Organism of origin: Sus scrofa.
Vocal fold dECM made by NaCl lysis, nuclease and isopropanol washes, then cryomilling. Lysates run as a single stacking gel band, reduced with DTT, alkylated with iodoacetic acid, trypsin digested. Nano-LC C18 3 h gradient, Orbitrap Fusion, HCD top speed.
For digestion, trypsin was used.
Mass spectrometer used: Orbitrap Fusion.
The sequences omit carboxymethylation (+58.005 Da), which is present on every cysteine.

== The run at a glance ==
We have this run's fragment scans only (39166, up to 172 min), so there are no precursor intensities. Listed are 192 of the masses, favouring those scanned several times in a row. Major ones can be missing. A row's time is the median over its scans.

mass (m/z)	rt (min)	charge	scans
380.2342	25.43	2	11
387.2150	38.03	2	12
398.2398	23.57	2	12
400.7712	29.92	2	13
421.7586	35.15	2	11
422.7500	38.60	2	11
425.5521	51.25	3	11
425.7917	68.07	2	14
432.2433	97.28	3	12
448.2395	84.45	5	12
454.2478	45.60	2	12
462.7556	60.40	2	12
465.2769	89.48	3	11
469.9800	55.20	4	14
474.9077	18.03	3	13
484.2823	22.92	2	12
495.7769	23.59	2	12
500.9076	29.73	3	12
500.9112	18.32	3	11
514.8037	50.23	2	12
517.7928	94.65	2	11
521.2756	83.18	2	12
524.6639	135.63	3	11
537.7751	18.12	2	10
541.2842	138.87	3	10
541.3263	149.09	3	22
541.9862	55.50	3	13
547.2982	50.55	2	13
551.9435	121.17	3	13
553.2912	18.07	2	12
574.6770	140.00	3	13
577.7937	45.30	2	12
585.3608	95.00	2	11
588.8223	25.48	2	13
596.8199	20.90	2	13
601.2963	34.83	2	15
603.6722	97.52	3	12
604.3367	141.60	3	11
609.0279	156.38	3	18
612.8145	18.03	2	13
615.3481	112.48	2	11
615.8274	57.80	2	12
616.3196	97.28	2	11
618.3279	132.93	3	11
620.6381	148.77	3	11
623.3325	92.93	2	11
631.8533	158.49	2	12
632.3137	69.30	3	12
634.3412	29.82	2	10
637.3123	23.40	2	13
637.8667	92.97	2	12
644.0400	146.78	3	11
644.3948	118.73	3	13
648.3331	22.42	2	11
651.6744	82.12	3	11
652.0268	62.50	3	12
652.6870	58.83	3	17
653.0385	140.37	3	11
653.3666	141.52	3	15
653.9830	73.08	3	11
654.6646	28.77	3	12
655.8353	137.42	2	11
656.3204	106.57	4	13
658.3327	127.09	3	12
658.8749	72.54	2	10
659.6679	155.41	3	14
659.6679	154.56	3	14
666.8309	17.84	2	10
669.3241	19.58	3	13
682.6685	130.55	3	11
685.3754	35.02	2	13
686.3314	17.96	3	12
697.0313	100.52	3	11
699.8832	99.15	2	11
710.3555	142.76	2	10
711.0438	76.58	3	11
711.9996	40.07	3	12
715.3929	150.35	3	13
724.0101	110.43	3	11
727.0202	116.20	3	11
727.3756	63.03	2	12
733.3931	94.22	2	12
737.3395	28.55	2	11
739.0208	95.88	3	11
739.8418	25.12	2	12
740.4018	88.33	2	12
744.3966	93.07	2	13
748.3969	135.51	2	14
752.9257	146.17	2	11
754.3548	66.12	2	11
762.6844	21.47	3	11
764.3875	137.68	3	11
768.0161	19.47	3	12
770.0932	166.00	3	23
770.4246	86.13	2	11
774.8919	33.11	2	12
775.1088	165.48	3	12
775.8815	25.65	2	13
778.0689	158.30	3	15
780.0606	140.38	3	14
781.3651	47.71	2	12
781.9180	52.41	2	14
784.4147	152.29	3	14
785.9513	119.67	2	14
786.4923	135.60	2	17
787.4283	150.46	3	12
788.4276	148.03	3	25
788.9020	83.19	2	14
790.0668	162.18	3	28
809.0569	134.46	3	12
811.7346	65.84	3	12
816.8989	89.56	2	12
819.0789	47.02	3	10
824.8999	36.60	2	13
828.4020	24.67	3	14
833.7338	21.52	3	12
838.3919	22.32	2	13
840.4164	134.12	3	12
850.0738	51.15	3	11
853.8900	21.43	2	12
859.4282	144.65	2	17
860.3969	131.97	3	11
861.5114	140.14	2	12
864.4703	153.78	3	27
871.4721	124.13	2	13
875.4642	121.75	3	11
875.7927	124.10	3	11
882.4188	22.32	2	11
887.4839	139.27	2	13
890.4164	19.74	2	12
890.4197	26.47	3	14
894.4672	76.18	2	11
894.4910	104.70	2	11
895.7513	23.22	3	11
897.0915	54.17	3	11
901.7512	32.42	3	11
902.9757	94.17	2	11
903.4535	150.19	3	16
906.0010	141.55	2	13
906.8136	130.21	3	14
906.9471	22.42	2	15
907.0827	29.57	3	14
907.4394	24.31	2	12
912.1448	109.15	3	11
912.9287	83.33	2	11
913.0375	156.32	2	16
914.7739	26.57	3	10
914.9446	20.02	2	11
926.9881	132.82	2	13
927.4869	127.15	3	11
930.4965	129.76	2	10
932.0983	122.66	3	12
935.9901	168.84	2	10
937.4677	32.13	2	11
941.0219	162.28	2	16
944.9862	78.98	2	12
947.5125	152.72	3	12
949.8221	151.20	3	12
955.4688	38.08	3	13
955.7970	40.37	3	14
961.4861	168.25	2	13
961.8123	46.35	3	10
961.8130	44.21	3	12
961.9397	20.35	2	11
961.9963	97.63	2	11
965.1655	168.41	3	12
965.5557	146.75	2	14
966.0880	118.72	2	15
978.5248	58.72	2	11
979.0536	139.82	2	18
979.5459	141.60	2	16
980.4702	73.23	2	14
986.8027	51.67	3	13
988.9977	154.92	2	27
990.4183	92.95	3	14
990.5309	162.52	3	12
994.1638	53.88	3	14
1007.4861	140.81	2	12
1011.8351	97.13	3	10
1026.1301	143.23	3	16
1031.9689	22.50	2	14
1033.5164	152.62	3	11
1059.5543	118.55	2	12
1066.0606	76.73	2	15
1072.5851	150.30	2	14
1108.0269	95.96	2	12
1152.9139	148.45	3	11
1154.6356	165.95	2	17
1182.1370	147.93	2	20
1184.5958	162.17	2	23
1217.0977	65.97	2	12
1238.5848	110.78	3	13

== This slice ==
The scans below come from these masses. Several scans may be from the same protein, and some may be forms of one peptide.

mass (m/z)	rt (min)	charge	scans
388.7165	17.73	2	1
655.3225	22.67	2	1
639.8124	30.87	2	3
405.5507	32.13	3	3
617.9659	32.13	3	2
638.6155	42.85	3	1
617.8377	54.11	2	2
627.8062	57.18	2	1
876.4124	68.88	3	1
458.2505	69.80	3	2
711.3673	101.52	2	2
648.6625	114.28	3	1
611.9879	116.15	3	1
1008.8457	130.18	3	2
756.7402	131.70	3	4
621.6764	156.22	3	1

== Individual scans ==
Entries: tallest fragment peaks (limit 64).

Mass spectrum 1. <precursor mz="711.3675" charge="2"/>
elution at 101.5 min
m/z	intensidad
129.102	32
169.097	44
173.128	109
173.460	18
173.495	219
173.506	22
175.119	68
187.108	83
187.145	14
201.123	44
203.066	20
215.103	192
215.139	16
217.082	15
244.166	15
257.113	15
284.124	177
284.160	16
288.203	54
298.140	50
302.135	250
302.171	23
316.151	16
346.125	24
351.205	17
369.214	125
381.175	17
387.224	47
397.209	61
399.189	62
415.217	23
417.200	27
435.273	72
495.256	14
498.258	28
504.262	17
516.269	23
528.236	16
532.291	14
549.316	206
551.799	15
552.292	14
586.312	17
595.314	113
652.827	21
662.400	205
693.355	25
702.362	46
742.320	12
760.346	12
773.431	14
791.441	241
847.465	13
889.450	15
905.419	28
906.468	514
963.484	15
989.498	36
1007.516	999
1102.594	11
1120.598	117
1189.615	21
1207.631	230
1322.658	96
Leading candidate: VDSLTDEINFLR
Certainty: 99%
From: a variant or close relative of Keratin, type II cytoskeletal 5 (A0A4X1WBQ8)
What each peak is:
1007.516,y8
906.468,y7
302.135,b3
791.441,y6
1207.631,y10
549.316,y4
662.400,y5
215.103,b2
284.124,b3-H2O
1120.598,y9
595.314,y10-H2O(2+)
173.128,SL-CO internal
1322.658,y11
187.108,a2
435.273,y3
175.119,y1
397.209,b4-H2O
288.203,y2
298.140,DSL-H2O internal
387.224,a4
702.362,precursor-H2O(2+)
201.123,SL internal
989.498,y8-H2O
498.258,b5-H2O
417.200,DSLT internal
346.125,TDE internal
302.171,SLT internal
415.217,b4
516.269,b5
1189.615,y10-H2O
652.827,y11-H2O(2+)
203.066,DS internal
504.262,y8(2+)
316.151,DSL internal
284.160,SLT-H2O internal
215.139,LT internal
889.450,y7-NH3
217.082,TD internal
551.799,y9-H2O(2+)
187.145,LT-CO internal
773.431,y6-H2O
495.256,y8-H2O(2+)
532.291,y4-NH3
552.292,y9-NH3(2+)
742.320,b7-H2O
1102.594,y9-H2O

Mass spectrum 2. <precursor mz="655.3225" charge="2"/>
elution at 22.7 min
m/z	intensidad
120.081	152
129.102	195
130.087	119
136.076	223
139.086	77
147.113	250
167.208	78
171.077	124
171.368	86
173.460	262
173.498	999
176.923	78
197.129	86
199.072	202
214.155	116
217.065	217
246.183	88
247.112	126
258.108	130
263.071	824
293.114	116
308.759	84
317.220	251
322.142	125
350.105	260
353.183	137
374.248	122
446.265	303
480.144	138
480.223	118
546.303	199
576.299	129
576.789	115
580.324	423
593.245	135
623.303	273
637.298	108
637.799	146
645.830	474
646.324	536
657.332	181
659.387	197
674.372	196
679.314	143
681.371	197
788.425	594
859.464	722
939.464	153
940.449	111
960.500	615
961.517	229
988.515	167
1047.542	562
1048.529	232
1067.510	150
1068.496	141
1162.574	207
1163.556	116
Leading candidate: SAYEAELGDARK
Certainty: 99%
From: Prelamin-A/C (LMNA, Q3ZD69)
What each peak is:
859.464,y8
788.425,y7
646.324,precursor-H2O(2+)
147.113,y1
136.076,imm Y
546.303,y5
659.387,y6
129.102,y1-H2O
988.515,y9
576.299,y10(2+)
322.142,b3
374.248,y3
130.087,y1-NH3
1163.556,b11

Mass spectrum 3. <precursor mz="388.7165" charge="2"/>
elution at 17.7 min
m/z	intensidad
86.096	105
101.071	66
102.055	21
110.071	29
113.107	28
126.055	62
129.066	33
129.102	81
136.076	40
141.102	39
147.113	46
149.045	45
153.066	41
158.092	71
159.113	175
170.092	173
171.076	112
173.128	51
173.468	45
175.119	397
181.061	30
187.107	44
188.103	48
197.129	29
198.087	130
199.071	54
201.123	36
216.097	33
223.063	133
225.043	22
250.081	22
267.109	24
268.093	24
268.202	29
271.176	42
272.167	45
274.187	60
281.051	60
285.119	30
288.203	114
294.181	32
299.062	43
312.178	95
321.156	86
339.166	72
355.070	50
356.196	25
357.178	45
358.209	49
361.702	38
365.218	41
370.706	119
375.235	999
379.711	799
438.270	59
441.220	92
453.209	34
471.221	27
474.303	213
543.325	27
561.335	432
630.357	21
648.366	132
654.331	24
Leading candidate: QSSVSLR
Certainty: 99%
From: Keratin, type II cytoskeletal 5 (A0A4X1WBQ8) (or a close relative)
What each peak is:
375.235,y3
379.711,precursor-H2O(2+)
561.335,y5
175.119,y1
474.303,y4
159.113,SV-CO internal
648.366,y6
198.087,b2-H2O
288.203,y2
86.096,imm L/I
158.092,y1-NH3
101.071,a1
199.071,b2-NH3
173.128,SL-CO internal
358.209,y3-NH3
188.103,a2
272.167,y5-H2O(2+)
187.107,SV internal
271.176,y2-NH3
201.123,SL internal
216.097,b2
285.119,b3-H2O
543.325,y5-H2O
471.221,b5-H2O
630.357,y6-H2O

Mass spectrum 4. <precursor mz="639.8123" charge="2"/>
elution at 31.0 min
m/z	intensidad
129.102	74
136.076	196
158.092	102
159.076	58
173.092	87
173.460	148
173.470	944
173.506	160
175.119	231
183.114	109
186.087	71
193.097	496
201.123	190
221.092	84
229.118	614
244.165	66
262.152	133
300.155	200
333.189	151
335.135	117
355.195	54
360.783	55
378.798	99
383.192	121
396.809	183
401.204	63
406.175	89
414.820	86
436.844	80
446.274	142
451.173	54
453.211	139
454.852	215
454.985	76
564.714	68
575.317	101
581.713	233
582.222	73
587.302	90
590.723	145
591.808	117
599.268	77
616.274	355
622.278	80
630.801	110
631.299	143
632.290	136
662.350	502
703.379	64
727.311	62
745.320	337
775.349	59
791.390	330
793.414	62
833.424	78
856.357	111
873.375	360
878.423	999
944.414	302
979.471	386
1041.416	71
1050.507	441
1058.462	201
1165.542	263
Leading candidate: IDATSESELASR
Certainty: 99%
From: Protein disulfide-isomerase (A0A8D0U721)
What each peak is:
878.423,y8
229.118,b2
662.350,y6
1050.507,y10
979.471,y9
791.390,y7
1165.542,y11
175.119,y1
300.155,b3
201.123,a2
333.189,y3
631.299,precursor-NH3(2+)
446.274,y4
262.152,y2
383.192,b4-H2O
630.801,precursor-H2O(2+)
158.092,y1-NH3
575.317,y5
173.092,AT internal
599.268,b6-H2O
401.204,b4
159.076,AS internal

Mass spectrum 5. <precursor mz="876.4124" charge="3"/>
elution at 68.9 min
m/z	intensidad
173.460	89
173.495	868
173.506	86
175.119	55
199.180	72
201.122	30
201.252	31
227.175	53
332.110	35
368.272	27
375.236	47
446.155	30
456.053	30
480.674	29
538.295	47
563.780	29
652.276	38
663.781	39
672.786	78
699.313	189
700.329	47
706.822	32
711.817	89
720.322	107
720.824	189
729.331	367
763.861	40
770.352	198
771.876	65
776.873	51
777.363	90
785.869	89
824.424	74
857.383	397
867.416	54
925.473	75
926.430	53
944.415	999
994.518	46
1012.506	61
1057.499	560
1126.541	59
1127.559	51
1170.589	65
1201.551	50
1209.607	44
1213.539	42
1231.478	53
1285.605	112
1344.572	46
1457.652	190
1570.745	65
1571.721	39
Leading candidate: LLTSHTGNTSNSEDILSSACYTVR
Certainty: 99%
From: Plakophilin-1 (PKP1, A0A8D0MVV2)
What each peak is:
944.415,y8
1057.499,y9
857.383,y7
729.331,b14(2+)
770.352,y6
1457.652,b14
699.313,y5
720.824,b14-NH3(2+)
1285.605,y11
720.322,b14-H2O(2+)
777.363,b15-NH3(2+)
785.869,b15(2+)
925.473,b9
824.424,b8
199.180,a2
1170.589,y10
1570.745,b15
1012.506,b10
1126.541,b11
175.119,y1
227.175,b2
776.873,b15-H2O(2+)
538.295,y4
375.236,y3
332.110,SED internal
201.122,LS internal
446.155,NSED internal
563.780,b11(2+)

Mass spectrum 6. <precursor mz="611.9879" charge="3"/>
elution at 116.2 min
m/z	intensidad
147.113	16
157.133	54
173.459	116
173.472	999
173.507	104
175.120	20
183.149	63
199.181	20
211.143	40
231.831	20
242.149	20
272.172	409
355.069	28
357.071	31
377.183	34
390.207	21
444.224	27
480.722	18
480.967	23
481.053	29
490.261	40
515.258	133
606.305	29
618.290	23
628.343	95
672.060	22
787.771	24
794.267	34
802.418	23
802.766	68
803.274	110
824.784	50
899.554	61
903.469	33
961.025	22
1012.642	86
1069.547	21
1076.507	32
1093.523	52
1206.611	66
Leading candidate: VGGYVLGEFGNLIAGDPR
Certainty: 90%
From: AP-2 complex subunit alpha (A0A8D0ZKR4)
What each peak is:
272.172,y2
515.258,y5
628.343,y6
1206.611,b12
1093.523,b11
377.183,b4
1076.507,b11-NH3
444.224,y4
802.418,y15-NH3(2+)
175.120,y1
242.149,IAG internal

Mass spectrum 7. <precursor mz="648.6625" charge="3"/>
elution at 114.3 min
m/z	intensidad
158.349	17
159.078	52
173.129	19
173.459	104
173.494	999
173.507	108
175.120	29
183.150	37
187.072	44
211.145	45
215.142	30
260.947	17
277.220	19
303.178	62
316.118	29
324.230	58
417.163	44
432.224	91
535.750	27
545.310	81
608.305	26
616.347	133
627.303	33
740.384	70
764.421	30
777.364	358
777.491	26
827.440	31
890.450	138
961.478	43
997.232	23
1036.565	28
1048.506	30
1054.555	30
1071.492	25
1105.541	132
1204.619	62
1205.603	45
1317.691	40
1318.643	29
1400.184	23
Leading candidate: GEETPIIVGSALCALEQR
Certainty: 99%
From: Elongation factor Tu (A0A4X1UAP2)
What each peak is:
777.364,y6
890.450,y7
616.347,y5
1105.541,y10
432.224,y3
545.310,y4
740.384,b7
303.178,y2
1204.619,y11
324.230,PII internal
159.078,a2
211.145,PI internal
187.072,b2
417.163,b4
961.478,y8
1317.691,y12
183.150,PI-CO internal
627.303,b6
1054.555,b11
1048.506,y9
764.421,y14(2+)
316.118,b3
175.120,y1

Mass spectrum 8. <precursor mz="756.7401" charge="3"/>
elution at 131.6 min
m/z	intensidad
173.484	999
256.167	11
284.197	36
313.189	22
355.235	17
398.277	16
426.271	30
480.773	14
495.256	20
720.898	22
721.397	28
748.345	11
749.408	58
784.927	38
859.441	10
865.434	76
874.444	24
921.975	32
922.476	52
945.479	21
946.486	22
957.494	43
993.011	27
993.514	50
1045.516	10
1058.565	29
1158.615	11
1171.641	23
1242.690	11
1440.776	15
Leading candidate: GLIAAICAGPTALLAHEIGFGSK
Certainty: 99%
From: Parkinson disease protein 7 homolog (PARK7, Q0R678)
What each peak is:
865.434,y17(2+)
749.408,y15(2+)
922.476,y18(2+) iso1
993.514,y20(2+) iso1
957.494,y19(2+)
784.927,y16(2+)
284.197,b3
921.975,y18(2+)
426.271,b5
1058.565,y10
721.397,y14(2+) iso1
993.011,y20(2+)
874.444,y8
1171.641,y11
946.486,y9 iso1
720.898,y14(2+)
945.479,y9
495.256,y5
355.235,b4
398.277,a5
1440.776,y14
1242.690,y12
256.167,IAA internal

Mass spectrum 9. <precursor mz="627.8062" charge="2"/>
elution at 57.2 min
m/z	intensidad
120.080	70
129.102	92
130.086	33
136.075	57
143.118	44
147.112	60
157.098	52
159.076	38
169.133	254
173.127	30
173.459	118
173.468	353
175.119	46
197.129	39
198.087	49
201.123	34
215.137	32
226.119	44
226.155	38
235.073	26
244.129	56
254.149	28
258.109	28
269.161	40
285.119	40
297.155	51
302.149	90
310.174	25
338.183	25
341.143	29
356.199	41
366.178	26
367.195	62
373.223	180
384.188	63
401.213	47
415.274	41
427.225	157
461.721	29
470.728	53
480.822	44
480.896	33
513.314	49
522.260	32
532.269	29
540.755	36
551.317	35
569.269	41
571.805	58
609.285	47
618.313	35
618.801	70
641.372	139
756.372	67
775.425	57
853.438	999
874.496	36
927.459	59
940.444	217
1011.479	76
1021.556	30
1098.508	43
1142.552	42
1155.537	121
Leading candidate: VGSASPFSTCLK
Certainty: 99%
From: Sarcoglycan alpha (SGCA, A0A4X1UQ85)
What each peak is:
940.444,y8
1155.537,y11
129.102,a2
1011.479,y9
618.801,precursor-H2O(2+)
120.080,imm F
756.372,y6
384.188,b5-H2O
147.112,y1
244.129,b3
470.728,y8(2+)
157.098,b2
297.155,b4-H2O
609.285,y5
226.119,b3-H2O
1098.508,y10
569.269,y11-H2O(2+)
540.755,y10-H2O(2+)
130.086,y1-NH3
522.260,y4
461.721,y8-H2O(2+)

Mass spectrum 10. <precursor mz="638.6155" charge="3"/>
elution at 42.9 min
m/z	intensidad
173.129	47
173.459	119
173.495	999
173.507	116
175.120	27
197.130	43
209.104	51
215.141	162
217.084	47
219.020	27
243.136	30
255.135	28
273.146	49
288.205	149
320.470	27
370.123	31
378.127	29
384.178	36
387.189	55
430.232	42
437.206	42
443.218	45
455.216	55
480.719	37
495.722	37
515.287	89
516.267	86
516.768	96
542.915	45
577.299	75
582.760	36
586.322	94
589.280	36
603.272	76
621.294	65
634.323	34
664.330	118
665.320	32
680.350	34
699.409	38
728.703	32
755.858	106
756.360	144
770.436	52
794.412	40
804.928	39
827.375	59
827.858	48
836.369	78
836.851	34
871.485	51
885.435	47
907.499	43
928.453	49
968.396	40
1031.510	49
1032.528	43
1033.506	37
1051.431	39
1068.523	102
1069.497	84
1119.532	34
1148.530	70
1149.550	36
Leading candidate: EICPAGHGYTYSSSDIR
Certainty: 99%
From: Latent-transforming growth factor beta-binding protein 2 (LTBP2, A0A8D0YVI7)
What each peak is:
215.141,a2
288.205,y2
756.360,y14(2+) iso1
664.330,y6
755.858,y14(2+)
836.369,y15(2+)
577.299,y5
1148.530,y10
928.453,y8
827.858,y15-NH3(2+)
968.396,b9-H2O
243.136,b2
175.120,y1

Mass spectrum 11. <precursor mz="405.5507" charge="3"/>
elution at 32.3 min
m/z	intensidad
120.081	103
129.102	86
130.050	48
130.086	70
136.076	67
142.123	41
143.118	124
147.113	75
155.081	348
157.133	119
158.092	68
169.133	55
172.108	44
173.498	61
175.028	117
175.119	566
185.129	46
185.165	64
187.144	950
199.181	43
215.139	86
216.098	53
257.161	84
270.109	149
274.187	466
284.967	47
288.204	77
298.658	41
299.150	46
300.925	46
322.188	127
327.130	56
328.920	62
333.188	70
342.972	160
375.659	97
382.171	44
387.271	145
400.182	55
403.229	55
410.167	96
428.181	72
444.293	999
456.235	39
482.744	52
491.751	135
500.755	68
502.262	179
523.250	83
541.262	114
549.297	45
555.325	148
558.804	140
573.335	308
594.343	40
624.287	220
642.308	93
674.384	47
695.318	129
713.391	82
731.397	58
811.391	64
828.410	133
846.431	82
Leading candidate: unassigned

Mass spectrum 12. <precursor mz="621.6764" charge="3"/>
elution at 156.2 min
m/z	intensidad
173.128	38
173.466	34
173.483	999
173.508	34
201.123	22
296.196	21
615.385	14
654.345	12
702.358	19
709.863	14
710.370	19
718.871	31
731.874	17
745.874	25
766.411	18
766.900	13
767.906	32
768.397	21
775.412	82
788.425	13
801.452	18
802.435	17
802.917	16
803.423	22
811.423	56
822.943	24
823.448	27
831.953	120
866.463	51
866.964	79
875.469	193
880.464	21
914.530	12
Leading candidate: LSLLEELILADNQLLK with a calcium ion in place of two protons (+37.947 Da); the site is not settled
Certainty: 90%
From: Mimecan (OGN, A0A8D0X3E2)
What each peak is:
875.469,y15(2+)
831.953,y14(2+)
775.412,y13(2+)
866.964,y15-NH3(2+)
866.463,y15-H2O(2+)
173.128,a2
718.871,y12(2+)
823.448,y14-NH3(2+)
822.943,y14-H2O(2+)
201.123,b2
296.196,b3-H2O
710.370,y12-H2O(2+) iso1
766.411,y13-H2O(2+)
801.452,y7
709.863,y12-H2O(2+)
615.385,y5
766.900,y13-NH3(2+)
654.345,y11(2+)
914.530,y8

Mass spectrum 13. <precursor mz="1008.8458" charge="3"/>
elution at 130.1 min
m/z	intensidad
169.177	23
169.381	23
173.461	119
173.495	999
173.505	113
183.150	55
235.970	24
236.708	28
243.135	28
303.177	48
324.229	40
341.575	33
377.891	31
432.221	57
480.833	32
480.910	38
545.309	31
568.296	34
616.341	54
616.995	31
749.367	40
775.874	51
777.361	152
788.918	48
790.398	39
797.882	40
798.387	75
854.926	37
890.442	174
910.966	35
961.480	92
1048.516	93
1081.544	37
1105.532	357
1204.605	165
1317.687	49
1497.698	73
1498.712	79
Against scan 7, the neutral mass is about 1080.55 Da heavier. The peaks in common include scan 7's y5, y6, y7, y8, y9, y10, y11 and y12. Shifted by that mass: scan 7's b4 to 1497.698 (b13 here).
Leading candidate: ELLTEFGYKGEETPIIVGSALCALEQR
Certainty: 99%
From: Elongation factor Tu (A0A4X1UAP2)
What each peak is:
1105.532,y10
890.442,y7
1204.605,y11
777.361,y6
1048.516,y9
961.480,y8
1498.712,b13 iso1
798.387,b14(2+) iso1
1497.698,b13
432.221,y3
616.341,y5
1317.687,y12
303.177,y2
797.882,b14(2+)
749.367,b13(2+)
324.229,PII internal
790.398,b7
1081.544,b9
910.966,b16(2+)
568.296,b5-H2O
545.309,y4
243.135,b2

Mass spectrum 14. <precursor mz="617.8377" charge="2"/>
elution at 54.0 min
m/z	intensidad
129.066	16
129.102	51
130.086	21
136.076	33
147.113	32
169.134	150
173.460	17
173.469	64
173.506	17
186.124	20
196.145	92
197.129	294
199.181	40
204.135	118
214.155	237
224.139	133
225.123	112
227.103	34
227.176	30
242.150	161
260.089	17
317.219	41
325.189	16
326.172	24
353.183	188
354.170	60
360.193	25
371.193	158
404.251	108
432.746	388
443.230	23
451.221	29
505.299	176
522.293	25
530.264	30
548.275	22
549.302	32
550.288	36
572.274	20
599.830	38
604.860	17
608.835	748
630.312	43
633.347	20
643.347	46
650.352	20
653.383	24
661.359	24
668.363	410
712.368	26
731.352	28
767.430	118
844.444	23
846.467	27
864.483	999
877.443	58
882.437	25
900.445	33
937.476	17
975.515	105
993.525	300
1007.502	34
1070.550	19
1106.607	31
Leading candidate: QLEPVYTSLGK
Certainty: 99%
From: Protein disulfide-isomerase (A0A8D0U721)
What each peak is:
864.483,y8
608.835,precursor-H2O(2+)
668.363,y6
432.746,y8(2+)
993.525,y9
197.129,PV internal
214.155,a2
353.183,b3-H2O
505.299,y5
242.150,b2
371.193,b3
169.134,PV-CO internal
224.139,b2-H2O
767.430,y7
204.135,y2
225.123,b2-NH3
404.251,y4
975.515,y9-H2O
354.170,b3-NH3
129.102,y1-H2O
317.219,y3
550.288,b5-NH3
227.103,EP internal
900.445,b8-H2O
136.076,imm Y
147.113,y1
549.302,b5-H2O
1106.607,y10
451.221,b4-NH3
846.467,y8-H2O
712.368,b6-H2O
360.193,PVY internal
661.359,PVYTSL internal
326.172,y6-NH3(2+)
548.275,PVYTS internal
130.086,y1-NH3
186.124,y2-H2O
650.352,y6-H2O
1070.550,b10-H2O

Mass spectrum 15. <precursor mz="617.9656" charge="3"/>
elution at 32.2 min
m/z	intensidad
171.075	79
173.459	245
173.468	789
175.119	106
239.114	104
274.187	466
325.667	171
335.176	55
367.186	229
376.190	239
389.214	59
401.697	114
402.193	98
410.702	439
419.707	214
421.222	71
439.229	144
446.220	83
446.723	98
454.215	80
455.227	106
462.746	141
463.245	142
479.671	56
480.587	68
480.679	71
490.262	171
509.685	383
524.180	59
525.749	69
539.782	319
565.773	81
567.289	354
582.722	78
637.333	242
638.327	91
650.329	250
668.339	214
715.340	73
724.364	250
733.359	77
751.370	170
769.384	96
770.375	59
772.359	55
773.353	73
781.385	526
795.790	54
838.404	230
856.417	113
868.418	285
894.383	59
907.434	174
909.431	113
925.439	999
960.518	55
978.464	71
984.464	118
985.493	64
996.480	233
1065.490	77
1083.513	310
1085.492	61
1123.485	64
Leading candidate: HTSLQTTSAGSGSFTDVR
Certainty: 99%
From: Fibronectin (A0A480HYV8)
What each peak is:
925.439,y9
781.385,y7
274.187,y2
567.289,b5
1083.513,y11
868.418,y8
724.364,y6
650.329,b6-H2O
637.333,y5
376.190,b7-H2O(2+)
996.480,y10
838.404,b8-H2O
668.339,b6
419.707,b8-H2O(2+)
907.434,y9-H2O
490.262,y4
325.667,b6-H2O(2+)
751.370,b7-H2O
439.229,b4
856.417,b8
175.119,y1
455.227,b9-H2O(2+)
239.114,b2
769.384,b7
454.215,y9-H2O(2+)
1065.490,y11-H2O
978.464,y10-H2O
421.222,b4-H2O
389.214,y3

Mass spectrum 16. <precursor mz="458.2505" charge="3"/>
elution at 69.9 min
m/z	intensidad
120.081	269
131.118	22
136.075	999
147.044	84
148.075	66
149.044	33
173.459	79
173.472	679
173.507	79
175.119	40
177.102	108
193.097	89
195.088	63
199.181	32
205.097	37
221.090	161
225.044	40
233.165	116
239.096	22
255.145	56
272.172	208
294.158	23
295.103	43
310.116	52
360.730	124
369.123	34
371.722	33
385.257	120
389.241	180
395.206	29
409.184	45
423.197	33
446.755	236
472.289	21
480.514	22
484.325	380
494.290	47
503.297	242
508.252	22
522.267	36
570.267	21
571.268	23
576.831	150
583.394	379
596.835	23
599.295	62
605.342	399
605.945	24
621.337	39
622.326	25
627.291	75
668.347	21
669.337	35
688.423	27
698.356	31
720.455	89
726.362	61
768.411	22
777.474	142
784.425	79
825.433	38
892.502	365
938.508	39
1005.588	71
Leading candidate: YGFIDGHVVIPR
Certainty: 99%
From: CD44 antigen (A0A8D1W5I2)
What each peak is:
136.075,imm Y
605.342,y11(2+)
484.325,y4
583.394,y5
892.502,y8
120.081,imm F
503.297,y9(2+)
446.755,y8(2+)
272.172,y2
389.241,y7(2+)
221.090,b2
576.831,y10(2+)
777.474,y7
360.730,y6(2+)
385.257,y3
177.102,GF-CO internal
720.455,y6
193.097,a2
1005.588,y9
195.088,GH internal
255.145,y2-NH3
310.116,DGH internal
494.290,y9-H2O(2+)
409.184,DGHV internal
175.119,y1
205.097,GF internal
423.197,IDGH internal
294.158,GHV internal

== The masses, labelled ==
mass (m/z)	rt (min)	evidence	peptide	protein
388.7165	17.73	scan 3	QSSVSLR	Keratin, type II cytoskeletal 5 (A0A4X1WBQ8) (or a close relative)
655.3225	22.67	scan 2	SAYEAELGDARK	LMNA
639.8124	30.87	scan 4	IDATSESELASR	Protein disulfide-isomerase (A0A8D0U721)
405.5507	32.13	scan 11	unassigned	-
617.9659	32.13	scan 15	HTSLQTTSAGSGSFTDVR	Fibronectin (A0A480HYV8)
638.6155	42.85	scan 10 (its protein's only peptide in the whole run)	EICPAGHGYTYSSSDIR	LTBP2 (rests on one peptide)
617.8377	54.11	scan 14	QLEPVYTSLGK	Protein disulfide-isomerase (A0A8D0U721)
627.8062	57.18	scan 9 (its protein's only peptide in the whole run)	VGSASPFSTCLK	SGCA (rests on one peptide)
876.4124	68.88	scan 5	LLTSHTGNTSNSEDILSSACYTVR	PKP1
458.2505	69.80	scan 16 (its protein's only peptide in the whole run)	YGFIDGHVVIPR	CD44 antigen (A0A8D1W5I2) (rests on one peptide)
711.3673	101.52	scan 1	VDSLTDEINFLR	a variant or close relative of Keratin, type II cytoskeletal 5 (A0A4X1WBQ8)
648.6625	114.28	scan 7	GEETPIIVGSALCALEQR	Elongation factor Tu (A0A4X1UAP2)
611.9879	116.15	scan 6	VGGYVLGEFGNLIAGDPR	AP-2 complex subunit alpha (A0A8D0ZKR4)
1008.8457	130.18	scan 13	ELLTEFGYKGEETPIIVGSALCALEQR	Elongation factor Tu (A0A4X1UAP2)
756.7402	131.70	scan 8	GLIAAICAGPTALLAHEIGFGSK	PARK7
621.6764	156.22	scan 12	LSLLEELILADNQLLK, carrying a calcium ion in place of two protons (+37.947 Da) at an undetermined site	OGN

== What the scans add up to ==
- Scans 1 and 3: 2 peptides of Keratin, type II cytoskeletal 5 (A0A4X1WBQ8) or of its close relatives.
- Scans 4 and 14: 2 peptides of Protein disulfide-isomerase (A0A8D0U721). These scans cover residues 166-177 and 606-616 of its 691 residues.
- Scans 7 and 13: 2 peptides of Elongation factor Tu (A0A4X1UAP2). These scans cover residues 324-350 of its 575 residues.